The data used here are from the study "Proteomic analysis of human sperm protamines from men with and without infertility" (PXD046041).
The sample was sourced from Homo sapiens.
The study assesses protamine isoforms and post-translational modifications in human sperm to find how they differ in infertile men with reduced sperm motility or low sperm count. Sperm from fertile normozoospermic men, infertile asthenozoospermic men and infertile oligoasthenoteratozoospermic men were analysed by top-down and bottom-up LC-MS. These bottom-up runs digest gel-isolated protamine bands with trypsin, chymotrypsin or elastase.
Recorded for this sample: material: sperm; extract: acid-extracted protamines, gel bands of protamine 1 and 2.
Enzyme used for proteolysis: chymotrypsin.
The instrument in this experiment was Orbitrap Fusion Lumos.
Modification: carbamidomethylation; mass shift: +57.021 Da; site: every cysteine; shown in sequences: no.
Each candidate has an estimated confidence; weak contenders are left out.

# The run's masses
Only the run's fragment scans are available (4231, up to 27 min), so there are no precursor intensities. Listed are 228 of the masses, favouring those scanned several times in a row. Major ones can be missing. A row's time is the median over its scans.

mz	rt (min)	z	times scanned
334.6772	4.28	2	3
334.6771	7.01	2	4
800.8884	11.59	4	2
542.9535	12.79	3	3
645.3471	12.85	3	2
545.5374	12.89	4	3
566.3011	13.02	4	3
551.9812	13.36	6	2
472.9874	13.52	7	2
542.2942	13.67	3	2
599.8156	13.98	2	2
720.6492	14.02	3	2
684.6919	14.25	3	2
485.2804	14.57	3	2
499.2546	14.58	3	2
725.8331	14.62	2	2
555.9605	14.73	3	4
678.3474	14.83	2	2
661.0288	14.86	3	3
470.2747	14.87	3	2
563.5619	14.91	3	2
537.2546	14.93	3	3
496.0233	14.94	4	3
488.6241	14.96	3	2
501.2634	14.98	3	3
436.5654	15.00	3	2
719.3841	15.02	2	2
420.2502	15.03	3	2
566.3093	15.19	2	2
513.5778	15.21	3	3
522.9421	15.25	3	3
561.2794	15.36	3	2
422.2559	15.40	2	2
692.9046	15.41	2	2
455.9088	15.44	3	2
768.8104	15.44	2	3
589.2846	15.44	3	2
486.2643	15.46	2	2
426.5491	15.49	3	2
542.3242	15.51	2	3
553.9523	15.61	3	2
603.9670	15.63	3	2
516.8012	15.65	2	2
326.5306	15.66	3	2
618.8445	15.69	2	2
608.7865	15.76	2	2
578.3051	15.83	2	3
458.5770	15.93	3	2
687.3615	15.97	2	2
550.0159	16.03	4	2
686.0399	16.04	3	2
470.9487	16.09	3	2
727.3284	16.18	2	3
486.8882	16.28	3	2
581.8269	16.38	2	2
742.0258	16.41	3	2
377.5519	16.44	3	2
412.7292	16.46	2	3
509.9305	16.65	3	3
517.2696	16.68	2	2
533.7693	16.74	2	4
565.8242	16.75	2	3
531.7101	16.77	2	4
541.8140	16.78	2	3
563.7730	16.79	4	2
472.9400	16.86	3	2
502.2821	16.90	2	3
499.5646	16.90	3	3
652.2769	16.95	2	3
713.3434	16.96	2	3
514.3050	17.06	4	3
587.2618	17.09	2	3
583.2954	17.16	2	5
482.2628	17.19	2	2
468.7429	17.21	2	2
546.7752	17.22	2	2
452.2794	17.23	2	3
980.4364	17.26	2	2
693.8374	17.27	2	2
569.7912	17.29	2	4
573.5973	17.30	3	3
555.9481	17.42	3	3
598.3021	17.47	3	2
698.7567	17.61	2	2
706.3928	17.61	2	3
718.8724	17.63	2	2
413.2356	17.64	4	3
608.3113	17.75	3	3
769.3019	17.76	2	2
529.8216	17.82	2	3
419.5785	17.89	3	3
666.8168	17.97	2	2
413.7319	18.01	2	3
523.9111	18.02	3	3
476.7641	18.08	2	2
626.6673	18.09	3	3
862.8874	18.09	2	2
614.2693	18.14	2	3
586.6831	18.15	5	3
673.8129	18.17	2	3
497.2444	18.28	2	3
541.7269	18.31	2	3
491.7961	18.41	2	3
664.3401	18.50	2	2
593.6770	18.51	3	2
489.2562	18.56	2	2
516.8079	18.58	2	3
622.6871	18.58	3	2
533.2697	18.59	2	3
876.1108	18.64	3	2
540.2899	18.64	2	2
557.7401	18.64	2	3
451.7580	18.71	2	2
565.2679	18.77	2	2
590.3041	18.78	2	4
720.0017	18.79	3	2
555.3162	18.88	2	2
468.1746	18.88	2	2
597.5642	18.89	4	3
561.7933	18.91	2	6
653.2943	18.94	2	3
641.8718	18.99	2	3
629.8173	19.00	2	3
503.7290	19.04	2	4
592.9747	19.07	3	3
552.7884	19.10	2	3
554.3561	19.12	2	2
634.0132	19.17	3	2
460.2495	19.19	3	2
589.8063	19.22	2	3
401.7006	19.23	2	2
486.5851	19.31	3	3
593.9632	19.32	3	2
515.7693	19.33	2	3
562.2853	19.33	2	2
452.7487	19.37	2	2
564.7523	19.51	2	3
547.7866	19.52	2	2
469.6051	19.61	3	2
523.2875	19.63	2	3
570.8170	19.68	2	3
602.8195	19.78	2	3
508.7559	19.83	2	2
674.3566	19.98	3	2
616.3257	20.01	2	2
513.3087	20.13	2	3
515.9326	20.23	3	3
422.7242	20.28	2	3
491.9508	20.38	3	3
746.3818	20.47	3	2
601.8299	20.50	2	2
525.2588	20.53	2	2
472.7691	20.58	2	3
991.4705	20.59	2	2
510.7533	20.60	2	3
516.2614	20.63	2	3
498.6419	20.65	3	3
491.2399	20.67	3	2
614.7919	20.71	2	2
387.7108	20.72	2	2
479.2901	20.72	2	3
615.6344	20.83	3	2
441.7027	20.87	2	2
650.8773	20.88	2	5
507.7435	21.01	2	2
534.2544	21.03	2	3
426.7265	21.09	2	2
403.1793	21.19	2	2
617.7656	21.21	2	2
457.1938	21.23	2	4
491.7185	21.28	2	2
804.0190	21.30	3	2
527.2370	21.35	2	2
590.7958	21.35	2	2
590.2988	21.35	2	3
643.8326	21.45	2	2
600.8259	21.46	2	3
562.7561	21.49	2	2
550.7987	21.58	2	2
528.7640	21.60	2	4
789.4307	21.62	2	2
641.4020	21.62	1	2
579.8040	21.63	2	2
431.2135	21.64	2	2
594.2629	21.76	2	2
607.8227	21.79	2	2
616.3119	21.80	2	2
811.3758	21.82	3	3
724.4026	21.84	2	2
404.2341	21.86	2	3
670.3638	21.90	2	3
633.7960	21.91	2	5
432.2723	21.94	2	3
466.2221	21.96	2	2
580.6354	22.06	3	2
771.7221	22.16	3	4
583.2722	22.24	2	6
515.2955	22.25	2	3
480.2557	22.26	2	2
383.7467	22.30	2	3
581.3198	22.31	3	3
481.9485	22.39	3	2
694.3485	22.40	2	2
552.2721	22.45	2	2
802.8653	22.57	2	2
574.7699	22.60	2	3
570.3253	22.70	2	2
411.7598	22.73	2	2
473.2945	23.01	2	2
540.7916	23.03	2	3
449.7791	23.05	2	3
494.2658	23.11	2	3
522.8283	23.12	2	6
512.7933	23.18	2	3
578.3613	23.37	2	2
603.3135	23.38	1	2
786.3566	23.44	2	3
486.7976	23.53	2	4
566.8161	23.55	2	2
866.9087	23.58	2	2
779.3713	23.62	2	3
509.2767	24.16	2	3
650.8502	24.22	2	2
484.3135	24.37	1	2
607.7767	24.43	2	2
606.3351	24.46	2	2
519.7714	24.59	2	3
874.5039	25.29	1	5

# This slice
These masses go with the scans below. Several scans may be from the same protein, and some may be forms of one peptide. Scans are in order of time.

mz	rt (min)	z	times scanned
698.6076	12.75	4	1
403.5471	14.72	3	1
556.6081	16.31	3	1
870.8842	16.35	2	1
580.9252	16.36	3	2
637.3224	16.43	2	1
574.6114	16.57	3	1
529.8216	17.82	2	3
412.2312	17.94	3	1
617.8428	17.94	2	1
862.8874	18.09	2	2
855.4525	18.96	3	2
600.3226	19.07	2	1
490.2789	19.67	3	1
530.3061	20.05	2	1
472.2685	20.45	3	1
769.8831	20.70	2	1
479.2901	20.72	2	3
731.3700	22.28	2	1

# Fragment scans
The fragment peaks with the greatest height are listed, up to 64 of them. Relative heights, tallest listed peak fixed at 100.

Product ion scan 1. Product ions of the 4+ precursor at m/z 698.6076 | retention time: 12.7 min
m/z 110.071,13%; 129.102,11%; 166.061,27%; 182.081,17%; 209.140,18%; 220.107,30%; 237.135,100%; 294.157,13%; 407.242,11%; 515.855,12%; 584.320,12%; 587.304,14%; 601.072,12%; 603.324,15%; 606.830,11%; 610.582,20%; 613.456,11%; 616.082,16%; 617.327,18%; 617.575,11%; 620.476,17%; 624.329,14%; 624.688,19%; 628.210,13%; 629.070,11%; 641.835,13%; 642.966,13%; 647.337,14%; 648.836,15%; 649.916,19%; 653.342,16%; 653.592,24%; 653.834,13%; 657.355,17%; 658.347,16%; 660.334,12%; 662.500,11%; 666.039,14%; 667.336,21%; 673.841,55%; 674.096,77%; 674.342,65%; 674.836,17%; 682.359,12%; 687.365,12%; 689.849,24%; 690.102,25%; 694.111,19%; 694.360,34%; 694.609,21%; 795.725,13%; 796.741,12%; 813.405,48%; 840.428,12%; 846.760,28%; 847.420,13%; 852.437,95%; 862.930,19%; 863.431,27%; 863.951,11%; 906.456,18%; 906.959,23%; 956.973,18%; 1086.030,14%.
Match: VHGLSKEQTSVSGAQKGRKQGGSQSSY - probable
Peaks accounted for:
m/z 110.071,13% imm. H; 129.102,11% none; 166.061,27% none; 182.081,17% y1; 209.140,18% a2; 220.107,30% none; 237.135,100% b2; 294.157,13% b3; 407.242,11% b4; 515.855,12% none; 584.320,12% none; 587.304,14% none; 601.072,12% none; 603.324,15% none; 606.830,11% none; 610.582,20% none; 613.456,11% none; 616.082,16% none; 617.327,18% none; 617.575,11% none; 620.476,17% none; 624.329,14% none; 624.688,19% none; 628.210,13% none; 629.070,11% none; 641.835,13% y12^2+; 642.966,13% none; 647.337,14% b13-17^2+; 648.836,15% none; 649.916,19% none; 653.342,16% none; 653.592,24% none; 653.834,13% none; 657.355,17% none; 658.347,16% none; 660.334,12% none; 662.500,11% none; 666.039,14% none; 667.336,21% none; 673.841,55% y26^4+; 674.096,77% y26^4+ M+1; 674.342,65% y26^4+ M+2; 674.836,17% none; 682.359,12% b14-18^2+; 687.365,12% none; 689.849,24% none; 690.102,25% none; 694.111,19% prec-18^4+; 694.360,34% prec-17^4+; 694.609,21% prec-17^4+ M+1; 795.725,13% y23^3+; 796.741,12% none; 813.405,48% y16^2+; 840.428,12% none; 846.760,28% none; 847.420,13% none; 852.437,95% y25^3+; 862.930,19% y17^2+; 863.431,27% y17^2+ M+1; 863.951,11% none; 906.456,18% y18^2+; 906.959,23% y18^2+ M+1; 956.973,18% y19^2+; 1086.030,14% none.

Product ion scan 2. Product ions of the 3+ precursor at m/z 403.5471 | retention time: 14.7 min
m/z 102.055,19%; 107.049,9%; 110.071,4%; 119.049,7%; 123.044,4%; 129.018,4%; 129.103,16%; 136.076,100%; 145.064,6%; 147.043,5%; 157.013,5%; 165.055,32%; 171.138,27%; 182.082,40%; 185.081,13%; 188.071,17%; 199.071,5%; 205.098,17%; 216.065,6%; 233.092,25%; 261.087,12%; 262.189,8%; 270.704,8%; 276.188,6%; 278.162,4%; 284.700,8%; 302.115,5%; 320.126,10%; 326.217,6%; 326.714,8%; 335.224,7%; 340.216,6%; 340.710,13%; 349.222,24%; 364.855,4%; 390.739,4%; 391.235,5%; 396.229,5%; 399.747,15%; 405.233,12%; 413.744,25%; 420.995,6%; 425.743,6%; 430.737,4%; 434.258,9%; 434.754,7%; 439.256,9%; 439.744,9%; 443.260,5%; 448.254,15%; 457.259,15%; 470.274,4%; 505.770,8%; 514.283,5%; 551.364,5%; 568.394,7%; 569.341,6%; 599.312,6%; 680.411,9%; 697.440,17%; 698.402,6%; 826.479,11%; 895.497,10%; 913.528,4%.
Match: KVRALEESNY - confident
Peaks accounted for:
m/z 102.055,19% imm. E; 107.049,9% none; 110.071,4% none; 119.049,7% none; 123.044,4% none; 129.018,4% none; 129.103,16% none; 136.076,100% imm. Y; 145.064,6% none; 147.043,5% none; 157.013,5% none; 165.055,32% none; 171.138,27% none; 182.082,40% y1; 185.081,13% none; 188.071,17% none; 199.071,5% none; 205.098,17% none; 216.065,6% none; 233.092,25% none; 261.087,12% none; 262.189,8% none; 270.704,8% none; 276.188,6% b5-17^2+; 278.162,4% none; 284.700,8% b5^2+; 302.115,5% none; 320.126,10% none; 326.217,6% none; 326.714,8% none; 335.224,7% none; 340.216,6% b6-18^2+; 340.710,13% b6-17^2+; 349.222,24% b6^2+; 364.855,4% none; 390.739,4% none; 391.235,5% none; 396.229,5% none; 399.747,15% none; 405.233,12% b7-17^2+; 413.744,25% b7^2+; 420.995,6% none; 425.743,6% none; 430.737,4% none; 434.258,9% none; 434.754,7% none; 439.256,9% none; 439.744,9% none; 443.260,5% none; 448.254,15% b8-18^2+; 457.259,15% b8^2+; 470.274,4% int(RALE); 505.770,8% b9-17^2+; 514.283,5% b9^2+; 551.364,5% b5-17; 568.394,7% b5; 569.341,6% none; 599.312,6% none; 680.411,9% b6-17; 697.440,17% b6; 698.402,6% none; 826.479,11% b7; 895.497,10% b8-18; 913.528,4% none.

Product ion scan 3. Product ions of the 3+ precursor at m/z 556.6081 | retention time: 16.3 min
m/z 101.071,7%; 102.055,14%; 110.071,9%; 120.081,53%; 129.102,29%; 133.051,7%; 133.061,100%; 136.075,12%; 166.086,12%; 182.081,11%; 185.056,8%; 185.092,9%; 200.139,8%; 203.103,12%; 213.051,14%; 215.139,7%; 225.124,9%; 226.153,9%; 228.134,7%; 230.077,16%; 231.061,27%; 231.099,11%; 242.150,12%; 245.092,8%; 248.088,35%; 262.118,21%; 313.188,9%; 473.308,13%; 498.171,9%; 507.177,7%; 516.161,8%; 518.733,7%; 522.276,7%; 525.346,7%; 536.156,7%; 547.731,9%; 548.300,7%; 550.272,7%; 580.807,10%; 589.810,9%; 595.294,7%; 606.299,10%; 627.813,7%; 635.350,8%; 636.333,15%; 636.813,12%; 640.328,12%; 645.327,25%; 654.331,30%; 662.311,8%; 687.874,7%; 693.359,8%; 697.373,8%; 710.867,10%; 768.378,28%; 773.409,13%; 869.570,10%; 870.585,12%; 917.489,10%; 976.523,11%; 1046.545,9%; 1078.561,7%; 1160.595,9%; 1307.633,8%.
Match: FNEKSKELTTEIDN - confident
Peaks accounted for:
m/z 101.071,7% none; 102.055,14% imm. E; 110.071,9% none; 120.081,53% imm. F; 129.102,29% none; 133.051,7% none; 133.061,100% y1; 136.075,12% none; 166.086,12% none; 182.081,11% none; 185.056,8% none; 185.092,9% int(TT-18); 200.139,8% none; 203.103,12% int(TT); 213.051,14% none; 215.139,7% int(LT); 225.124,9% none; 226.153,9% none; 228.134,7% none; 230.077,16% y2-18; 231.061,27% y2-17; 231.099,11% int(TE); 242.150,12% none; 245.092,8% b2-17; 248.088,35% y2; 262.118,21% b2; 313.188,9% none; 473.308,13% none; 498.171,9% none; 507.177,7% none; 516.161,8% none; 518.733,7% none; 522.276,7% none; 525.346,7% none; 536.156,7% none; 547.731,9% none; 548.300,7% none; 550.272,7% none; 580.807,10% b10-18^2+; 589.810,9% b10^2+; 595.294,7% none; 606.299,10% b5; 627.813,7% none; 635.350,8% none; 636.333,15% none; 636.813,12% none; 640.328,12% none; 645.327,25% b11-18^2+; 654.331,30% b11^2+; 662.311,8% none; 687.874,7% none; 693.359,8% none; 697.373,8% none; 710.867,10% b12^2+; 768.378,28% b13^2+; 773.409,13% none; 869.570,10% none; 870.585,12% none; 917.489,10% none; 976.523,11% b8; 1046.545,9% none; 1078.561,7% none; 1160.595,9% b10-18; 1307.633,8% b11.

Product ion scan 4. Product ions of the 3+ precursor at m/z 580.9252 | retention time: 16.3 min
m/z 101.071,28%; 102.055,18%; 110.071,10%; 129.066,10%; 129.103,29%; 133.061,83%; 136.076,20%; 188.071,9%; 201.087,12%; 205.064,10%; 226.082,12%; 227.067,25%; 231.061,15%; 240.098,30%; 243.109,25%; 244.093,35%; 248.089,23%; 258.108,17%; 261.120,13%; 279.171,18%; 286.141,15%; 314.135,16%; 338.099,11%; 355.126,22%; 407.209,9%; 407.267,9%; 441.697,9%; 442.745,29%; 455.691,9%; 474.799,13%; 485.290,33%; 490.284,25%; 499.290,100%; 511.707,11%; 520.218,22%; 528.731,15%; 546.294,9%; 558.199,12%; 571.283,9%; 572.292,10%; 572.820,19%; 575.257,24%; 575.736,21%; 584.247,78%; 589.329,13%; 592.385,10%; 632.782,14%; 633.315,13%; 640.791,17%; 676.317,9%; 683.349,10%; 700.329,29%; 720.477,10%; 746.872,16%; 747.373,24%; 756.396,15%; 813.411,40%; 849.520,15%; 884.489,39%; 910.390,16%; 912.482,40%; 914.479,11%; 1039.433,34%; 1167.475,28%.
Match: NNM[+15.9949]RSQYEQLAEQN - confident
Peaks accounted for:
m/z 101.071,28% imm. Q; 102.055,18% imm. E; 110.071,10% none; 129.066,10% none; 129.103,29% none; 133.061,83% y1; 136.076,20% imm. Y; 188.071,9% none; 201.087,12% none; 205.064,10% none; 226.082,12% none; 227.067,25% none; 231.061,15% none; 240.098,30% none; 243.109,25% y2-18; 244.093,35% y2-17; 248.089,23% none; 258.108,17% b4-17^2+; 261.120,13% y2; 279.171,18% none; 286.141,15% none; 314.135,16% none; 338.099,11% none; 355.126,22% none; 407.209,9% none; 407.267,9% none; 441.697,9% none; 442.745,29% none; 455.691,9% b7^2+; 474.799,13% none; 485.290,33% none; 490.284,25% none; 499.290,100% none; 511.707,11% b8-17^2+; 520.218,22% b8^2+; 528.731,15% none; 546.294,9% none; 558.199,12% none; 571.283,9% none; 572.292,10% none; 572.820,19% none; 575.257,24% prec-17^3+; 575.736,21% b9-17^2+; 584.247,78% b9^2+; 589.329,13% none; 592.385,10% none; 632.782,14% none; 633.315,13% none; 640.791,17% b10^2+; 676.317,9% b11^2+; 683.349,10% none; 700.329,29% none; 720.477,10% none; 746.872,16% none; 747.373,24% none; 756.396,15% none; 813.411,40% none; 849.520,15% none; 884.489,39% none; 910.390,16% b7; 912.482,40% none; 914.479,11% none; 1039.433,34% b8; 1167.475,28% b9.

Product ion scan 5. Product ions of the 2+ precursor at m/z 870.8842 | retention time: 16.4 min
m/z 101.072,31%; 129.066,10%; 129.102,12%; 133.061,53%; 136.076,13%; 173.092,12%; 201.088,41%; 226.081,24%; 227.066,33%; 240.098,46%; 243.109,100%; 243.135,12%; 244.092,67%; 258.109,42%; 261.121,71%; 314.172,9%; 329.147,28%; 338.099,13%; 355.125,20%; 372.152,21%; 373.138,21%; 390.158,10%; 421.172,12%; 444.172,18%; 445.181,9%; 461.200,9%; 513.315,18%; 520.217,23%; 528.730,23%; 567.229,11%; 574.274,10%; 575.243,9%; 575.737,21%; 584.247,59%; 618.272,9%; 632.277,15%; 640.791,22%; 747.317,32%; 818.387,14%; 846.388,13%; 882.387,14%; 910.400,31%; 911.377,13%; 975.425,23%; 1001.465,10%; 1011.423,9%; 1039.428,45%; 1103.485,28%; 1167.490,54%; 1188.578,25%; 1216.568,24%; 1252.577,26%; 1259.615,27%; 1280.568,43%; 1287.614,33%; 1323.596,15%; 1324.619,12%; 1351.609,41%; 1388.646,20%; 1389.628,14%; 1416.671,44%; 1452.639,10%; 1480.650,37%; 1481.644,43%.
Same neutral mass as scan 4, at another charge and at about the same time. Shared peaks include that scan's b8, b8^2+, b9, b9^2+, b10^2+, y1 and y2.
Match: NNM[+15.9949]RSQYEQLAEQN - confident
Peaks accounted for:
m/z 101.072,31% imm. Q; 129.066,10% none; 129.102,12% none; 133.061,53% y1; 136.076,13% imm. Y; 173.092,12% int(AE-28); 201.088,41% int(AE); 226.081,24% none; 227.066,33% none; 240.098,46% int(EQ-18); 243.109,100% y2-18; 243.135,12% none; 244.092,67% y2-17; 258.109,42% int(EQ); 261.121,71% y2; 314.172,9% int(LAE); 329.147,28% int(AEQ); 338.099,13% none; 355.125,20% none; 372.152,21% y3-18; 373.138,21% y3-17; 390.158,10% y3; 421.172,12% int(QYE); 444.172,18% y4-17; 445.181,9% none; 461.200,9% y4; 513.315,18% none; 520.217,23% b8^2+; 528.730,23% none; 567.229,11% none; 574.274,10% none; 575.243,9% b9-18^2+; 575.737,21% b9-17^2+; 584.247,59% b9^2+; 618.272,9% none; 632.277,15% b10-17^2+; 640.791,22% b10^2+; 747.317,32% b6; 818.387,14% none; 846.388,13% b7-64; 882.387,14% none; 910.400,31% none; 911.377,13% none; 975.425,23% b8-64; 1001.465,10% none; 1011.423,9% none; 1039.428,45% b8; 1103.485,28% b9-64; 1167.490,54% b9; 1188.578,25% none; 1216.568,24% b10-64; 1252.577,26% a10; 1259.615,27% none; 1280.568,43% b10; 1287.614,33% b11-64; 1323.596,15% none; 1324.619,12% none; 1351.609,41% b11; 1388.646,20% none; 1389.628,14% none; 1416.671,44% none; 1452.639,10% none; 1480.650,37% b12; 1481.644,43% b12 M+1.

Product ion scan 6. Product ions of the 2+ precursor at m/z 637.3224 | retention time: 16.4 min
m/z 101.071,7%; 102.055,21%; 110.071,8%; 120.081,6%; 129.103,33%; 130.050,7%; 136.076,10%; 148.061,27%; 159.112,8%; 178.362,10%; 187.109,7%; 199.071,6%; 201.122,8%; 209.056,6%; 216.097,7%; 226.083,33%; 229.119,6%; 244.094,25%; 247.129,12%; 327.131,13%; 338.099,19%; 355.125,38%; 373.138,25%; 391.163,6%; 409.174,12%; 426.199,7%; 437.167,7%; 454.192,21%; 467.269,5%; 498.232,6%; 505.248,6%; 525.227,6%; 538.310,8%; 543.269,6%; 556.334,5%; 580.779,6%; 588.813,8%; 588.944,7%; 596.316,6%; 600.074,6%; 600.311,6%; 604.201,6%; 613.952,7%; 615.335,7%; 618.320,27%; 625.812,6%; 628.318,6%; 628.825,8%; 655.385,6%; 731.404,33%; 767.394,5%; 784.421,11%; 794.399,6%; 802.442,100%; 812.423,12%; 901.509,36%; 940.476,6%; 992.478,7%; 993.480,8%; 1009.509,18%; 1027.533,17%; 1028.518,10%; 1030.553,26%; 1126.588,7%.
Match: ENEVALRQSVE - confident
Peaks accounted for:
m/z 101.071,7% imm. Q; 102.055,21% a1; 110.071,8% none; 120.081,6% none; 129.103,33% none; 130.050,7% y1-18; 136.076,10% none; 148.061,27% y1; 159.112,8% int(SV-28); 178.362,10% none; 187.109,7% int(SV); 199.071,6% none; 201.122,8% none; 209.056,6% none; 216.097,7% a2; 226.083,33% b2-18; 229.119,6% y2-18; 244.094,25% b2; 247.129,12% y2; 327.131,13% none; 338.099,19% none; 355.125,38% b3-18; 373.138,25% b3; 391.163,6% none; 409.174,12% none; 426.199,7% none; 437.167,7% none; 454.192,21% b4-18; 467.269,5% none; 498.232,6% none; 505.248,6% none; 525.227,6% b5-18; 538.310,8% none; 543.269,6% none; 556.334,5% none; 580.779,6% none; 588.813,8% none; 588.944,7% none; 596.316,6% none; 600.074,6% none; 600.311,6% y5-18; 604.201,6% none; 613.952,7% none; 615.335,7% none; 618.320,27% y5; 625.812,6% none; 628.318,6% prec-18^2+; 628.825,8% prec-18^2+ M+1; 655.385,6% none; 731.404,33% y6; 767.394,5% none; 784.421,11% y7-18; 794.399,6% none; 802.442,100% y7; 812.423,12% b7; 901.509,36% y8; 940.476,6% b8; 992.478,7% none; 993.480,8% none; 1009.509,18% b9-18; 1027.533,17% none; 1028.518,10% none; 1030.553,26% y9; 1126.588,7% b10.

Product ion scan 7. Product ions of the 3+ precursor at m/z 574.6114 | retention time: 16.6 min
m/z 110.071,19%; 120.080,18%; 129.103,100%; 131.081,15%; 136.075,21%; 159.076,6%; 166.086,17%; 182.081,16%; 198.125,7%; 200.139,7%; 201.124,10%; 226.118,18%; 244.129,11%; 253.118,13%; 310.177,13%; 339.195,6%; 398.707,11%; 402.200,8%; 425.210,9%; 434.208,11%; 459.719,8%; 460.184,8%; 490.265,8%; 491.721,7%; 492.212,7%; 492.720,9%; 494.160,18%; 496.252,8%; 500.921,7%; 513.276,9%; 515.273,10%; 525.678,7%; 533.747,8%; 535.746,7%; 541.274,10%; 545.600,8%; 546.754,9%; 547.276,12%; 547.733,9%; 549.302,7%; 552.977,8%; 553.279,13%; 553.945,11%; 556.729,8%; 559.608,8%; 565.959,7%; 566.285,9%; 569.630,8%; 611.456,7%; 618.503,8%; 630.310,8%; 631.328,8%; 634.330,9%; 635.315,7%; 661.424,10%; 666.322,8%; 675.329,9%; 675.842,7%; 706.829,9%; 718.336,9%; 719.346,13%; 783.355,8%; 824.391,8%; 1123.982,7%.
Match: SAKDIDGHM[+15.9949]VNLDKY - confident
Peaks accounted for:
m/z 110.071,19% imm. H; 120.080,18% none; 129.103,100% none; 131.081,15% a2; 136.075,21% imm. Y; 159.076,6% b2; 166.086,17% none; 182.081,16% y1; 198.125,7% none; 200.139,7% none; 201.124,10% none; 226.118,18% none; 244.129,11% none; 253.118,13% none; 310.177,13% y2; 339.195,6% none; 398.707,11% none; 402.200,8% b4; 425.210,9% y3; 434.208,11% none; 459.719,8% none; 460.184,8% none; 490.265,8% none; 491.721,7% none; 492.212,7% none; 492.720,9% none; 494.160,18% none; 496.252,8% none; 500.921,7% none; 513.276,9% none; 515.273,10% b5; 525.678,7% none; 533.747,8% none; 535.746,7% b10^2+; 541.274,10% none; 545.600,8% y14^3+; 546.754,9% y9^2+; 547.276,12% none; 547.733,9% none; 549.302,7% none; 552.977,8% none; 553.279,13% prec-64^3+; 553.945,11% none; 556.729,8% none; 559.608,8% none; 565.959,7% none; 566.285,9% none; 569.630,8% none; 611.456,7% none; 618.503,8% none; 630.310,8% b6; 631.328,8% none; 634.330,9% y5-18; 635.315,7% y5-17; 661.424,10% none; 666.322,8% none; 675.329,9% none; 675.842,7% none; 706.829,9% b13^2+; 718.336,9% y12^2+; 719.346,13% none; 783.355,8% none; 824.391,8% b8; 1123.982,7% none.

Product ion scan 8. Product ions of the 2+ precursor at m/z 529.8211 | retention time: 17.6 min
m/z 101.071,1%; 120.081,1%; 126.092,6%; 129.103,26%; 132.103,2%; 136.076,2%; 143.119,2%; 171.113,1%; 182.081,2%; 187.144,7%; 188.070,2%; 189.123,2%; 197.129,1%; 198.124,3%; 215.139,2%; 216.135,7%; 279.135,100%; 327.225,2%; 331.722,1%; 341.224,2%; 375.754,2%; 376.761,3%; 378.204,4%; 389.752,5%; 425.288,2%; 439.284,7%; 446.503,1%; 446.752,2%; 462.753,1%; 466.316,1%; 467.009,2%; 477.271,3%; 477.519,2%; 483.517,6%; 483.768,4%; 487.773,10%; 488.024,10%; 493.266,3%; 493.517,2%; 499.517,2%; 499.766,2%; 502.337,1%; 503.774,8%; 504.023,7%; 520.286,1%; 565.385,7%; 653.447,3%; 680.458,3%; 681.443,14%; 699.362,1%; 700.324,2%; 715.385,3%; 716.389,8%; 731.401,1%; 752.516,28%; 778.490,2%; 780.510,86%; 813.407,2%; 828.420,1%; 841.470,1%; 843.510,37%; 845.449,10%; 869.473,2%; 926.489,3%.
Match: SKPRLVVPY - confident
Peaks accounted for:
m/z 101.071,1% none; 120.081,1% none; 126.092,6% none; 129.103,26% none; 132.103,2% none; 136.076,2% imm. Y; 143.119,2% none; 171.113,1% none; 182.081,2% y1; 187.144,7% none; 188.070,2% none; 189.123,2% none; 197.129,1% int(VP); 198.124,3% b2-18; 215.139,2% none; 216.135,7% b2; 279.135,100% y2; 327.225,2% none; 331.722,1% none; 341.224,2% b6^2+; 375.754,2% none; 376.761,3% none; 378.204,4% y3; 389.752,5% none; 425.288,2% none; 439.284,7% b8^2+; 446.503,1% none; 446.752,2% none; 462.753,1% none; 466.316,1% int(PRLV); 467.009,2% none; 477.271,3% y4; 477.519,2% none; 483.517,6% none; 483.768,4% none; 487.773,10% none; 488.024,10% none; 493.266,3% none; 493.517,2% none; 499.517,2% none; 499.766,2% none; 502.337,1% none; 503.774,8% none; 504.023,7% none; 520.286,1% none; 565.385,7% int(PRLVV); 653.447,3% a6; 680.458,3% none; 681.443,14% b6; 699.362,1% none; 700.324,2% none; 715.385,3% none; 716.389,8% none; 731.401,1% none; 752.516,28% a7; 778.490,2% none; 780.510,86% b7; 813.407,2% none; 828.420,1% none; 841.470,1% none; 843.510,37% y7; 845.449,10% none; 869.473,2% none; 926.489,3% none.

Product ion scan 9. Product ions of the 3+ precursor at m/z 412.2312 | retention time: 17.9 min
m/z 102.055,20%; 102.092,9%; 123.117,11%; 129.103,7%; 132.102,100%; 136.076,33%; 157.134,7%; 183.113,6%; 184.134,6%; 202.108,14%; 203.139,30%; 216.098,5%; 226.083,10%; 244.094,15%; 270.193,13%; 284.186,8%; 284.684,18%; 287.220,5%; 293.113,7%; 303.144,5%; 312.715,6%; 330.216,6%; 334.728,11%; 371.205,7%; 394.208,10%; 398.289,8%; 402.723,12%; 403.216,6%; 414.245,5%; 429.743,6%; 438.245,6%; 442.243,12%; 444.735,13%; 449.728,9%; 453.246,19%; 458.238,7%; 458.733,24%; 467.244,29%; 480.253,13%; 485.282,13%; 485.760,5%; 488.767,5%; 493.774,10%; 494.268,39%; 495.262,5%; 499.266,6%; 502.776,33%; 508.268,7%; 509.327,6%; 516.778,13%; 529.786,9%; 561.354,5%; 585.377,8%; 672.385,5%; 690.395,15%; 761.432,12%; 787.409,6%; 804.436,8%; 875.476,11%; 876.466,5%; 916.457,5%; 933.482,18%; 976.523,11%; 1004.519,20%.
Match: RLKYENEVAL - confident
Peaks accounted for:
m/z 102.055,20% imm. E; 102.092,9% none; 123.117,11% none; 129.103,7% none; 132.102,100% y1; 136.076,33% imm. Y; 157.134,7% none; 183.113,6% none; 184.134,6% none; 202.108,14% none; 203.139,30% y2; 216.098,5% int(EN-28); 226.083,10% int(EN-18); 244.094,15% int(EN); 270.193,13% b2; 284.186,8% none; 284.684,18% none; 287.220,5% none; 293.113,7% int(YE); 303.144,5% none; 312.715,6% none; 330.216,6% none; 334.728,11% none; 371.205,7% none; 394.208,10% b6-17^2+; 398.289,8% b3; 402.723,12% b6^2+; 403.216,6% none; 414.245,5% none; 429.743,6% none; 438.245,6% none; 442.243,12% none; 444.735,13% none; 449.728,9% none; 453.246,19% none; 458.238,7% b7-18^2+; 458.733,24% b7-17^2+; 467.244,29% b7^2+; 480.253,13% none; 485.282,13% none; 485.760,5% none; 488.767,5% none; 493.774,10% none; 494.268,39% none; 495.262,5% none; 499.266,6% none; 502.776,33% none; 508.268,7% b8-17^2+; 509.327,6% none; 516.778,13% b8^2+; 529.786,9% none; 561.354,5% b4; 585.377,8% none; 672.385,5% b5-18; 690.395,15% b5; 761.432,12% none; 787.409,6% b6-17; 804.436,8% b6; 875.476,11% none; 876.466,5% none; 916.457,5% b7-17; 933.482,18% b7; 976.523,11% none; 1004.519,20% none.

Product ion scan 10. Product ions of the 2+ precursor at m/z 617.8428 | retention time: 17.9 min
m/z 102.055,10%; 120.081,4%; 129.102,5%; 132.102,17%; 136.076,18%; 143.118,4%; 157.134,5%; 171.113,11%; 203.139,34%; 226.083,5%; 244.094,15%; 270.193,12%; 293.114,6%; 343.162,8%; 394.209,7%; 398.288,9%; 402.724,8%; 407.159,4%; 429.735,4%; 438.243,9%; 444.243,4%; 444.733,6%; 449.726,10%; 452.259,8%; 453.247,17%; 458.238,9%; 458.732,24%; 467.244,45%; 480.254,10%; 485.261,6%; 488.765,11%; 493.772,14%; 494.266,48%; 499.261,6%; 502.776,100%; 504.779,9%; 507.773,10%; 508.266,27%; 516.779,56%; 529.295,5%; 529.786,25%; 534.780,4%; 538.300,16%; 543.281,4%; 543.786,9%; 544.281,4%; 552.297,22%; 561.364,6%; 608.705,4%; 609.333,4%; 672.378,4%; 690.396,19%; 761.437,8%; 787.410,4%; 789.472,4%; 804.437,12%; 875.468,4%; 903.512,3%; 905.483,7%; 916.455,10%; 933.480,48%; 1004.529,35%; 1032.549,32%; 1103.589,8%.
Same neutral mass as scan 9, at another charge and at about the same time. The peaks in common include that scan's b5, b6, b6^2+, b7, b7^2+, b8^2+, y1 and y2.
Match: RLKYENEVAL - confident
Peaks accounted for:
m/z 102.055,10% imm. E; 120.081,4% none; 129.102,5% none; 132.102,17% y1; 136.076,18% imm. Y; 143.118,4% int(VA-28); 157.134,5% none; 171.113,11% int(VA); 203.139,34% y2; 226.083,5% int(EN-18); 244.094,15% int(EN); 270.193,12% b2; 293.114,6% int(YE); 343.162,8% int(NEV); 394.209,7% b6-17^2+; 398.288,9% b3; 402.724,8% b6^2+; 407.159,4% int(YEN); 429.735,4% none; 438.243,9% none; 444.243,4% none; 444.733,6% none; 449.726,10% none; 452.259,8% none; 453.247,17% none; 458.238,9% b7-18^2+; 458.732,24% b7-17^2+; 467.244,45% b7^2+; 480.254,10% none; 485.261,6% none; 488.765,11% none; 493.772,14% none; 494.266,48% none; 499.261,6% none; 502.776,100% none; 504.779,9% none; 507.773,10% b8-18^2+; 508.266,27% b8-17^2+; 516.779,56% b8^2+; 529.295,5% none; 529.786,25% none; 534.780,4% none; 538.300,16% none; 543.281,4% none; 543.786,9% b9-17^2+; 544.281,4% none; 552.297,22% b9^2+; 561.364,6% none; 608.705,4% none; 609.333,4% prec-17^2+; 672.378,4% b5-18; 690.396,19% b5; 761.437,8% none; 787.410,4% b6-17; 789.472,4% none; 804.437,12% b6; 875.468,4% none; 903.512,3% none; 905.483,7% a7; 916.455,10% b7-17; 933.480,48% b7; 1004.529,35% none; 1032.549,32% b8; 1103.589,8% b9.

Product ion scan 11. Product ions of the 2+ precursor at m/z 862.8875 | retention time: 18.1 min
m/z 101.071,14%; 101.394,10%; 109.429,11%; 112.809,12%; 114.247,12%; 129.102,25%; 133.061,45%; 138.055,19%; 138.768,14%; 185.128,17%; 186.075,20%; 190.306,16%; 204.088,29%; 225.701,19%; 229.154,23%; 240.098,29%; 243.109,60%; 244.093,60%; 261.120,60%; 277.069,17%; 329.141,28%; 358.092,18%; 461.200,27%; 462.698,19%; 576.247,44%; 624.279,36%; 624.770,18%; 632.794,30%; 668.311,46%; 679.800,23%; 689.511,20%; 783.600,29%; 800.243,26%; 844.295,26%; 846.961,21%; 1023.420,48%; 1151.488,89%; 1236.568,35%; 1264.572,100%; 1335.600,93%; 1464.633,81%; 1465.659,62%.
Relative to scan 4, the neutral mass is about 15.99 Da lighter. The peaks in common include that scan's y1 and y2. Moved by the same mass, divided by the ion's charge: scan 4's b8 to 1023.420, b9 to 1151.488, b9^2+ to 576.247, b10^2+ to 632.794, b11^2+ to 668.311.
Match: NNMRSQYEQLAEQN - probable
Peaks accounted for:
m/z 101.071,14% imm. Q; 101.394,10% none; 109.429,11% none; 112.809,12% none; 114.247,12% none; 129.102,25% none; 133.061,45% y1; 138.055,19% none; 138.768,14% none; 185.128,17% int(LA); 186.075,20% none; 190.306,16% none; 204.088,29% none; 225.701,19% none; 229.154,23% none; 240.098,29% none; 243.109,60% y2-18; 244.093,60% y2-17; 261.120,60% y2; 277.069,17% none; 329.141,28% none; 358.092,18% none; 461.200,27% y4; 462.698,19% none; 576.247,44% b9^2+; 624.279,36% b10-17^2+; 624.770,18% none; 632.794,30% b10^2+; 668.311,46% b11^2+; 679.800,23% none; 689.511,20% none; 783.600,29% none; 800.243,26% none; 844.295,26% none; 846.961,21% none; 1023.420,48% b8; 1151.488,89% b9; 1236.568,35% none; 1264.572,100% b10; 1335.600,93% b11; 1464.633,81% b12; 1465.659,62% none.

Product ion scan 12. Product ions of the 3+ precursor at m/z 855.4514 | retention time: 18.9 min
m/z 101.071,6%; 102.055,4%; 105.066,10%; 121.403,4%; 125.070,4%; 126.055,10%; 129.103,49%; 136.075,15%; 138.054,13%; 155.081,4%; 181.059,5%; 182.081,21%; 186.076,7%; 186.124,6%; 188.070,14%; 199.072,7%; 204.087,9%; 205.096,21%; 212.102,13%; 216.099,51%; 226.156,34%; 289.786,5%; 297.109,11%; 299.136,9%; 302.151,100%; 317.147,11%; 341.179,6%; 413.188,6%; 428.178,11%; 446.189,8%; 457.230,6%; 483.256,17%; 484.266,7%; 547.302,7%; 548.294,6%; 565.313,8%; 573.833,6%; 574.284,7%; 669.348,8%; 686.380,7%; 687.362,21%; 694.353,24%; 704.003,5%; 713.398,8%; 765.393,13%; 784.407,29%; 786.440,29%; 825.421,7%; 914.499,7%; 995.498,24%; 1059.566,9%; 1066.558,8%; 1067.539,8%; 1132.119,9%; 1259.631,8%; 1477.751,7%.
Match: SQTEKLVAGKSQIQAPNPKQEPW - confident
Peaks accounted for:
m/z 101.071,6% imm. Q; 102.055,4% imm. E; 105.066,10% none; 121.403,4% none; 125.070,4% none; 126.055,10% none; 129.103,49% none; 136.075,15% none; 138.054,13% none; 155.081,4% none; 181.059,5% none; 182.081,21% none; 186.076,7% none; 186.124,6% int(GK); 188.070,14% none; 199.072,7% b2-17; 204.087,9% none; 205.096,21% y1; 212.102,13% int(PN); 216.099,51% b2; 226.156,34% int(PK); 289.786,5% none; 297.109,11% none; 299.136,9% b3-18; 302.151,100% y2; 317.147,11% b3; 341.179,6% none; 413.188,6% y3-18; 428.178,11% b4-18; 446.189,8% b4; 457.230,6% none; 483.256,17% int(PKQE); 484.266,7% none; 547.302,7% none; 548.294,6% none; 565.313,8% b11^2+; 573.833,6% none; 574.284,7% b5; 669.348,8% none; 686.380,7% none; 687.362,21% b6; 694.353,24% int(PNPKQE); 704.003,5% none; 713.398,8% none; 765.393,13% none; 784.407,29% y6; 786.440,29% b7; 825.421,7% none; 914.499,7% b9; 995.498,24% y8; 1059.566,9% none; 1066.558,8% none; 1067.539,8% none; 1132.119,9% b21^2+; 1259.631,8% none; 1477.751,7% none.

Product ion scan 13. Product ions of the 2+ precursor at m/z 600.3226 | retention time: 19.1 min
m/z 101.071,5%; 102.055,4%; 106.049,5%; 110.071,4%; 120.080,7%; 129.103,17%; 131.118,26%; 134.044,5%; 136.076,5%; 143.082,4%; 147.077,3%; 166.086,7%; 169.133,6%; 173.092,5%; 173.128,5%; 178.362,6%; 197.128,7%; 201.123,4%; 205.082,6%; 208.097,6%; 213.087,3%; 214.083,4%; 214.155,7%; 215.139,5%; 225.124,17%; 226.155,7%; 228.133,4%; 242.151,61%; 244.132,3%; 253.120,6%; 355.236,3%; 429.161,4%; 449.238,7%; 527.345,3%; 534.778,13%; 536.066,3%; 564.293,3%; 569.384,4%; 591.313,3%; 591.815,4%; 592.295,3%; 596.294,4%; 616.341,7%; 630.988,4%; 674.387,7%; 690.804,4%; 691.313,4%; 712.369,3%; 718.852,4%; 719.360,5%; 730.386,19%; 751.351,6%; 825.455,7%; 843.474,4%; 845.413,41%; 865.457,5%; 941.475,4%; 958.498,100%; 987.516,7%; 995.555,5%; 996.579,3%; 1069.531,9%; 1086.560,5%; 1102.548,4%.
Match: LQIDNARLAAD - confident
Peaks accounted for:
m/z 101.071,5% imm. Q; 102.055,4% none; 106.049,5% none; 110.071,4% none; 120.080,7% none; 129.103,17% none; 131.118,26% none; 134.044,5% y1; 136.076,5% none; 143.082,4% int(AA); 147.077,3% none; 166.086,7% none; 169.133,6% none; 173.092,5% none; 173.128,5% none; 178.362,6% none; 197.128,7% none; 201.123,4% none; 205.082,6% y2; 208.097,6% none; 213.087,3% none; 214.083,4% none; 214.155,7% a2; 215.139,5% none; 225.124,17% b2-17; 226.155,7% none; 228.133,4% none; 242.151,61% b2; 244.132,3% none; 253.120,6% none; 355.236,3% b3; 429.161,4% none; 449.238,7% none; 527.345,3% none; 534.778,13% y10-18^2+; 536.066,3% none; 564.293,3% none; 569.384,4% none; 591.313,3% prec-18^2+; 591.815,4% prec-17^2+; 592.295,3% none; 596.294,4% none; 616.341,7% y6; 630.988,4% none; 674.387,7% none; 690.804,4% none; 691.313,4% none; 712.369,3% y7-18; 718.852,4% none; 719.360,5% none; 730.386,19% y7; 751.351,6% none; 825.455,7% none; 843.474,4% none; 845.413,41% y8; 865.457,5% none; 941.475,4% y9-17; 958.498,100% y9; 987.516,7% none; 995.555,5% b9; 996.579,3% none; 1069.531,9% y10-17; 1086.560,5% y10; 1102.548,4% none.

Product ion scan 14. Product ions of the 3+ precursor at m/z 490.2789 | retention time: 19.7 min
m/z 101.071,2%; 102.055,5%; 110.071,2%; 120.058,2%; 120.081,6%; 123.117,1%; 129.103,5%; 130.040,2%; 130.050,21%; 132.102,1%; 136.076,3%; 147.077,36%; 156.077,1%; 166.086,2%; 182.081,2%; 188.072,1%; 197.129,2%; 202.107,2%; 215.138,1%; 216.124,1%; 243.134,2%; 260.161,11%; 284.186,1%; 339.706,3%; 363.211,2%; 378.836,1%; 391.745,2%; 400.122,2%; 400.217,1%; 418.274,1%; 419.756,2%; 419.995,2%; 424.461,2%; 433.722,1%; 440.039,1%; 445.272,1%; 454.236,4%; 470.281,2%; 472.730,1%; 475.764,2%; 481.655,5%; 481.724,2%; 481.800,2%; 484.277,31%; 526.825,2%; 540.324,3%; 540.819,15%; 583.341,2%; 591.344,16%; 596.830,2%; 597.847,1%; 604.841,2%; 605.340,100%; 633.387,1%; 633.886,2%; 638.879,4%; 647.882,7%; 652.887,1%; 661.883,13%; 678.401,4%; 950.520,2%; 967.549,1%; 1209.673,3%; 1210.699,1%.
Match: RRNVQALEIELQ - confident
Peaks accounted for:
m/z 101.071,2% imm. Q; 102.055,5% imm. E; 110.071,2% none; 120.058,2% none; 120.081,6% none; 123.117,1% none; 129.103,5% none; 130.040,2% none; 130.050,21% y1-17; 132.102,1% none; 136.076,3% none; 147.077,36% y1; 156.077,1% none; 166.086,2% none; 182.081,2% none; 188.072,1% none; 197.129,2% none; 202.107,2% none; 215.138,1% none; 216.124,1% none; 243.134,2% y2-17; 260.161,11% y2; 284.186,1% none; 339.706,3% none; 363.211,2% b6^2+; 378.836,1% none; 391.745,2% none; 400.122,2% none; 400.217,1% none; 418.274,1% none; 419.756,2% b7^2+; 419.995,2% none; 424.461,2% none; 433.722,1% none; 440.039,1% none; 445.272,1% none; 454.236,4% none; 470.281,2% none; 472.730,1% none; 475.764,2% b8-17^2+; 481.655,5% none; 481.724,2% none; 481.800,2% none; 484.277,31% b8^2+; 526.825,2% none; 540.324,3% none; 540.819,15% b9^2+; 583.341,2% none; 591.344,16% none; 596.830,2% b10-17^2+; 597.847,1% none; 604.841,2% none; 605.340,100% b10^2+; 633.387,1% none; 633.886,2% none; 638.879,4% none; 647.882,7% none; 652.887,1% none; 661.883,13% b11^2+; 678.401,4% none; 950.520,2% b8-17; 967.549,1% b8; 1209.673,3% b10; 1210.699,1% none.

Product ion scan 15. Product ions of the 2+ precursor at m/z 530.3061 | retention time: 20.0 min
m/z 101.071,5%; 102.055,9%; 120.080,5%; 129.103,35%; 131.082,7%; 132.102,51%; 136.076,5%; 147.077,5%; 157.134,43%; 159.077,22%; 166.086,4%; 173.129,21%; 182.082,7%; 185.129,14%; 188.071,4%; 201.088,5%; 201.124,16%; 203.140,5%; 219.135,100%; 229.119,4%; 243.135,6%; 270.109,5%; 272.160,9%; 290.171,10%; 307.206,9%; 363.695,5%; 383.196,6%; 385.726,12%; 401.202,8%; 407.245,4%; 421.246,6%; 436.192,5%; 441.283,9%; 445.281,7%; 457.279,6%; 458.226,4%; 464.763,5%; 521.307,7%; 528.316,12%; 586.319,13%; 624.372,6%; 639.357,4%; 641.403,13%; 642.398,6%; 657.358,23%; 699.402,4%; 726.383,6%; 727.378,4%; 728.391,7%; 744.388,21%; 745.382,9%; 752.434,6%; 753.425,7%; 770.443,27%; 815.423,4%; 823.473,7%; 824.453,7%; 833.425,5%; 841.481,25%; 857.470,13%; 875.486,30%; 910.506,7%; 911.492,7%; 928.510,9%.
Match: ALKQSLEASL - confident
Peaks accounted for:
m/z 101.071,5% imm. Q; 102.055,9% imm. E; 120.080,5% none; 129.103,35% none; 131.082,7% int(AS-28); 132.102,51% y1; 136.076,5% none; 147.077,5% none; 157.134,43% a2; 159.077,22% int(AS); 166.086,4% none; 173.129,21% none; 182.082,7% none; 185.129,14% b2; 188.071,4% none; 201.088,5% int(EA); 201.124,16% y2-18; 203.140,5% none; 219.135,100% y2; 229.119,4% none; 243.135,6% int(LE); 270.109,5% none; 272.160,9% y3-18; 290.171,10% y3; 307.206,9% none; 363.695,5% none; 383.196,6% none; 385.726,12% b7^2+; 401.202,8% y4-18; 407.245,4% none; 421.246,6% b8^2+; 436.192,5% none; 441.283,9% b4; 445.281,7% none; 457.279,6% int(LKQS); 458.226,4% int(QSLE); 464.763,5% b9^2+; 521.307,7% prec-18^2+; 528.316,12% b5; 586.319,13% none; 624.372,6% b6-17; 639.357,4% none; 641.403,13% b6; 642.398,6% none; 657.358,23% none; 699.402,4% none; 726.383,6% none; 727.378,4% none; 728.391,7% none; 744.388,21% none; 745.382,9% none; 752.434,6% b7-18; 753.425,7% none; 770.443,27% b7; 815.423,4% none; 823.473,7% b8-18; 824.453,7% b8-17; 833.425,5% none; 841.481,25% b8; 857.470,13% y8-18; 875.486,30% y8; 910.506,7% b9-18; 911.492,7% b9-17; 928.510,9% b9.

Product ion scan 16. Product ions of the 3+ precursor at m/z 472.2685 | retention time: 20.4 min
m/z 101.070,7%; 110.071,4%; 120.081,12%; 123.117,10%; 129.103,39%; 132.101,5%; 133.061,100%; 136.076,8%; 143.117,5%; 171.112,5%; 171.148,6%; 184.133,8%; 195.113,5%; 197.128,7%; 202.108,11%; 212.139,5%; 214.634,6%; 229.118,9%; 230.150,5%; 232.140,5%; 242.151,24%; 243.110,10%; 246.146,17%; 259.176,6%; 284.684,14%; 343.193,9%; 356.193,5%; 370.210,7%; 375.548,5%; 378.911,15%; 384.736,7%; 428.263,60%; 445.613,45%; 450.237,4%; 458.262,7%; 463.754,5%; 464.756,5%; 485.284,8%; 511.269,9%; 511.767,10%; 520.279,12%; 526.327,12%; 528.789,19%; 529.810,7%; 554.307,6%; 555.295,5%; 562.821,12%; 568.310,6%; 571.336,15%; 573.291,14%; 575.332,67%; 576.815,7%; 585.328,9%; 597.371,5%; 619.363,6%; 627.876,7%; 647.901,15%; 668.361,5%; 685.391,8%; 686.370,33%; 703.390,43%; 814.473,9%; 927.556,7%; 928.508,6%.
Match: KTIDDLKNQILN - confident
Peaks accounted for:
m/z 101.070,7% imm. Q; 110.071,4% none; 120.081,12% none; 123.117,10% none; 129.103,39% none; 132.101,5% none; 133.061,100% y1; 136.076,8% none; 143.117,5% none; 171.112,5% none; 171.148,6% none; 184.133,8% none; 195.113,5% none; 197.128,7% none; 202.108,11% none; 212.139,5% b2-18; 214.634,6% none; 229.118,9% y2-17; 230.150,5% b2; 232.140,5% none; 242.151,24% none; 243.110,10% none; 246.146,17% y2; 259.176,6% none; 284.684,14% none; 343.193,9% none; 356.193,5% int(NQI); 370.210,7% none; 375.548,5% none; 378.911,15% none; 384.736,7% none; 428.263,60% none; 445.613,45% none; 450.237,4% none; 458.262,7% b4; 463.754,5% none; 464.756,5% b8^2+; 485.284,8% none; 511.269,9% none; 511.767,10% none; 520.279,12% b9-17^2+; 526.327,12% none; 528.789,19% b9^2+; 529.810,7% none; 554.307,6% none; 555.295,5% none; 562.821,12% none; 568.310,6% none; 571.336,15% none; 573.291,14% b5; 575.332,67% none; 576.815,7% b10-17^2+; 585.328,9% b10^2+; 597.371,5% none; 619.363,6% none; 627.876,7% none; 647.901,15% none; 668.361,5% b6-18; 685.391,8% none; 686.370,33% b6; 703.390,43% none; 814.473,9% b7; 927.556,7% none; 928.508,6% b8.

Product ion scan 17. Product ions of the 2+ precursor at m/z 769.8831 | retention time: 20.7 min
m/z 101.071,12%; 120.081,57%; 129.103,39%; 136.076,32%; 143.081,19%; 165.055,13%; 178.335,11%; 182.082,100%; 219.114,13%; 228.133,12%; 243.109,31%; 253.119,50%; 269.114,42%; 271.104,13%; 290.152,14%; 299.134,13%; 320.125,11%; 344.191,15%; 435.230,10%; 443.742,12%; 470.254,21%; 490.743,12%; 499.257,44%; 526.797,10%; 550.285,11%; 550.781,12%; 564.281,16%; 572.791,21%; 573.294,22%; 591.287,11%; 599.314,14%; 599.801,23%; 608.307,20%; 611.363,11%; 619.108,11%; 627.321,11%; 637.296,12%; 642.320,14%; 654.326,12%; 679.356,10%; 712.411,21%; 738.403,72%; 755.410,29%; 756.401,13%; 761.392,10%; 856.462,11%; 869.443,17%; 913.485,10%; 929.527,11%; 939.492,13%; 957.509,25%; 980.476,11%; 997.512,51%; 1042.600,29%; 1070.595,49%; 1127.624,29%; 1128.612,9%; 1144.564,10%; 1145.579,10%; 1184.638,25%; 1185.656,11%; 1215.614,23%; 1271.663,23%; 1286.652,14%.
Match: KTNPSNINQFAAAY - confident
Peaks accounted for:
m/z 101.071,12% imm. Q; 120.081,57% imm. F; 129.103,39% none; 136.076,32% imm. Y; 143.081,19% int(AA); 165.055,13% none; 178.335,11% none; 182.082,100% y1; 219.114,13% int(FA); 228.133,12% int(NI); 243.109,31% int(NQ); 253.119,50% y2; 269.114,42% none; 271.104,13% none; 290.152,14% int(FAA); 299.134,13% int(NPS); 320.125,11% none; 344.191,15% b3; 435.230,10% b8^2+; 443.742,12% none; 470.254,21% none; 490.743,12% b9-17^2+; 499.257,44% b9^2+; 526.797,10% none; 550.285,11% none; 550.781,12% none; 564.281,16% b10-17^2+; 572.791,21% b10^2+; 573.294,22% b10^2+ M+1; 591.287,11% none; 599.314,14% b11-18^2+; 599.801,23% b11-17^2+; 608.307,20% b11^2+; 611.363,11% none; 619.108,11% none; 627.321,11% none; 637.296,12% none; 642.320,14% b6; 654.326,12% int(PSNINQ); 679.356,10% b13^2+; 712.411,21% none; 738.403,72% none; 755.410,29% b7; 756.401,13% none; 761.392,10% none; 856.462,11% none; 869.443,17% b8; 913.485,10% none; 929.527,11% none; 939.492,13% none; 957.509,25% none; 980.476,11% b9-17; 997.512,51% b9; 1042.600,29% none; 1070.595,49% none; 1127.624,29% none; 1128.612,9% none; 1144.564,10% b10; 1145.579,10% none; 1184.638,25% none; 1185.656,11% none; 1215.614,23% b11; 1271.663,23% none; 1286.652,14% b12.

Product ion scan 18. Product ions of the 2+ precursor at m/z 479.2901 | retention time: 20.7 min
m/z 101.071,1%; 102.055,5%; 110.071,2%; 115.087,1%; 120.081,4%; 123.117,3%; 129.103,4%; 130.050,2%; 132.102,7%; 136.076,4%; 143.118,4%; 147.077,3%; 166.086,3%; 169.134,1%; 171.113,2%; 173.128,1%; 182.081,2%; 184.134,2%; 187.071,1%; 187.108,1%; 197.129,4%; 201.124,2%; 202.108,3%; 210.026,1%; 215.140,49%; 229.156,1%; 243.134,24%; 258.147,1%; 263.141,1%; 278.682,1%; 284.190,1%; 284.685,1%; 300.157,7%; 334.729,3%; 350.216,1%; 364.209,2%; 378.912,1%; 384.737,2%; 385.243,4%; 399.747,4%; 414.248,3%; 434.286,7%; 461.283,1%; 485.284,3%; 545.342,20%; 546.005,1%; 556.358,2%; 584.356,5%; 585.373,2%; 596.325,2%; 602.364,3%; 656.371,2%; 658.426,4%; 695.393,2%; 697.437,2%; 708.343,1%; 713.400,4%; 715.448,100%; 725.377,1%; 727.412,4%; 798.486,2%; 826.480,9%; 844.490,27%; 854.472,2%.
Match: LEGISRAVL - confident
Peaks accounted for:
m/z 101.071,1% none; 102.055,5% imm. E; 110.071,2% none; 115.087,1% none; 120.081,4% none; 123.117,3% none; 129.103,4% none; 130.050,2% none; 132.102,7% y1; 136.076,4% none; 143.118,4% int(GI-28); 147.077,3% none; 166.086,3% none; 169.134,1% none; 171.113,2% int(GI); 173.128,1% int(IS-28); 182.081,2% none; 184.134,2% none; 187.071,1% int(EG); 187.108,1% none; 197.129,4% none; 201.124,2% int(IS); 202.108,3% none; 210.026,1% none; 215.140,49% a2; 229.156,1% none; 243.134,24% b2; 258.147,1% int(GIS); 263.141,1% none; 278.682,1% none; 284.190,1% none; 284.685,1% none; 300.157,7% b3; 334.729,3% none; 350.216,1% none; 364.209,2% b7^2+; 378.912,1% none; 384.737,2% none; 385.243,4% none; 399.747,4% none; 414.248,3% int(GISR); 434.286,7% none; 461.283,1% none; 485.284,3% none; 545.342,20% y5; 546.005,1% none; 556.358,2% none; 584.356,5% none; 585.373,2% none; 596.325,2% none; 602.364,3% none; 656.371,2% b6; 658.426,4% y6; 695.393,2% none; 697.437,2% y7-18; 708.343,1% none; 713.400,4% none; 715.448,100% y7; 725.377,1% none; 727.412,4% b7; 798.486,2% a8; 826.480,9% b8; 844.490,27% y8; 854.472,2% none.

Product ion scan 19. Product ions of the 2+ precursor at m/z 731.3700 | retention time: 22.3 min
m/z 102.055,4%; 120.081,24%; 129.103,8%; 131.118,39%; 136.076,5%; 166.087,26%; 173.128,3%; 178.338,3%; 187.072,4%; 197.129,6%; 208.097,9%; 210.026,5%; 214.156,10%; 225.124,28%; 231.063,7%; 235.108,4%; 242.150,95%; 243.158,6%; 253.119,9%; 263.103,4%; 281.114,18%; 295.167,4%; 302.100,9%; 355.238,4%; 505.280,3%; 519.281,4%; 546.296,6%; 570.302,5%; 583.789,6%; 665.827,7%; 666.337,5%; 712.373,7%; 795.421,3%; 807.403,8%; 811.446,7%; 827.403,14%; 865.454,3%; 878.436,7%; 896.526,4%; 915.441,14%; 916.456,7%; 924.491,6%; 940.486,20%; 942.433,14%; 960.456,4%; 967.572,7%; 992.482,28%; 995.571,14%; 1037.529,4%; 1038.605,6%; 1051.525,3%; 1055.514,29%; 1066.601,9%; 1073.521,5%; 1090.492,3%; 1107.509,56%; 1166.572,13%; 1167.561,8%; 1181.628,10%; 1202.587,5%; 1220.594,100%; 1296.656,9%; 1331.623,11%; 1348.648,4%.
Against scan 13, the neutral mass is about 262.09 Da heavier. Recurring here: scan 13's b2, b3 and b9. Moved by the same mass: scan 13's y6 to 878.436 (y8 here), y7 to 992.482 (y9 here), y8 to 1107.509 (y10 here), y9 to 1220.594 (y11 here), y10 to 1348.648 (y12 here).
Match: LQIDNARLAADDF - confident
Peaks accounted for:
m/z 102.055,4% none; 120.081,24% imm. F; 129.103,8% none; 131.118,39% none; 136.076,5% none; 166.087,26% y1; 173.128,3% none; 178.338,3% none; 187.072,4% int(AD); 197.129,6% none; 208.097,9% none; 210.026,5% none; 214.156,10% a2; 225.124,28% b2-17; 231.063,7% int(DD); 235.108,4% none; 242.150,95% b2; 243.158,6% none; 253.119,9% none; 263.103,4% y2-18; 281.114,18% y2; 295.167,4% none; 302.100,9% int(ADD); 355.238,4% b3; 505.280,3% none; 519.281,4% none; 546.296,6% none; 570.302,5% none; 583.789,6% none; 665.827,7% y12-18^2+; 666.337,5% none; 712.373,7% none; 795.421,3% none; 807.403,8% y7; 811.446,7% b7; 827.403,14% none; 865.454,3% none; 878.436,7% y8; 896.526,4% none; 915.441,14% none; 916.456,7% none; 924.491,6% none; 940.486,20% none; 942.433,14% none; 960.456,4% none; 967.572,7% a9; 992.482,28% y9; 995.571,14% b9; 1037.529,4% none; 1038.605,6% a10; 1051.525,3% none; 1055.514,29% none; 1066.601,9% b10; 1073.521,5% none; 1090.492,3% y10-17; 1107.509,56% y10; 1166.572,13% none; 1167.561,8% none; 1181.628,10% b11; 1202.587,5% y11-18; 1220.594,100% y11; 1296.656,9% b12; 1331.623,11% y12-17; 1348.648,4% y12.

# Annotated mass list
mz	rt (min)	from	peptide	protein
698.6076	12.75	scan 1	VHGLSKEQTSVSGAQKGRKQGGSQSSY	SEMG1
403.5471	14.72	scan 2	KVRALEESNY	KRT10 (or a close relative), a contaminant
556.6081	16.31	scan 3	FNEKSKELTTEIDN	KRT10 (or a close relative), a contaminant
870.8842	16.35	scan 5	NNM[+15.9949]RSQYEQLAEQN	KRT10 (or a close relative), a contaminant
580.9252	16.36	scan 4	NNM[+15.9949]RSQYEQLAEQN	KRT10 (or a close relative), a contaminant
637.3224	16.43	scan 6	ENEVALRQSVE	KRT10 (or a close relative), a contaminant
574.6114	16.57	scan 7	SAKDIDGHM[+15.9949]VNLDKY	GPX4
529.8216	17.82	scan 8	SKPRLVVPY	CABYR
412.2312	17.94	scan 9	RLKYENEVAL	KRT10 (or a close relative), a contaminant
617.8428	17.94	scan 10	RLKYENEVAL	KRT10 (or a close relative), a contaminant
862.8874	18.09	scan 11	NNMRSQYEQLAEQN	KRT10 (or a close relative), a contaminant
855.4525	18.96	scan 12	SQTEKLVAGKSQIQAPNPKQEPW	SEMG1
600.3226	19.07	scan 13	LQIDNARLAAD	KRT10 (or a close relative), a contaminant
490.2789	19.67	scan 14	RRNVQALEIELQ	KRT10 (or a close relative), a contaminant
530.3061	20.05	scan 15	ALKQSLEASL	KRT10 (or a close relative), a contaminant
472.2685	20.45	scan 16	KTIDDLKNQILN	KRT10 (or a close relative), a contaminant
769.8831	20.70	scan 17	KTNPSNINQFAAAY	CABYR
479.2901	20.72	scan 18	LEGISRAVL	CABYR
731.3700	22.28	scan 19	LQIDNARLAADDF	KRT10 (or a close relative), a contaminant

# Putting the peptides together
- Scans 1 and 12: 2 peptides of Semenogelin-1 (SEMG1, P04279). These scans cover residues 168-194 and 376-398 of its 462 residues.
- Scans 2, 3, 4, 5, 6, 9, 10, 11, 13, 14, 15, 16 and 19: 10 peptides of Keratin, type I cytoskeletal 10 (KRT10, P13645), a common contaminant. These scans cover residues 163-172, 201-212, 222-249, 319-332, 340-353, 369-380 and 384-393 of its 584 residues. 2 of the peptides could also come from a close relative.
- Scans 8, 17 and 18: 3 peptides of Calcium-binding tyrosine phosphorylation-regulated protein (CABYR, O75952). These scans cover residues 4-12 and 18-40 of its 493 residues.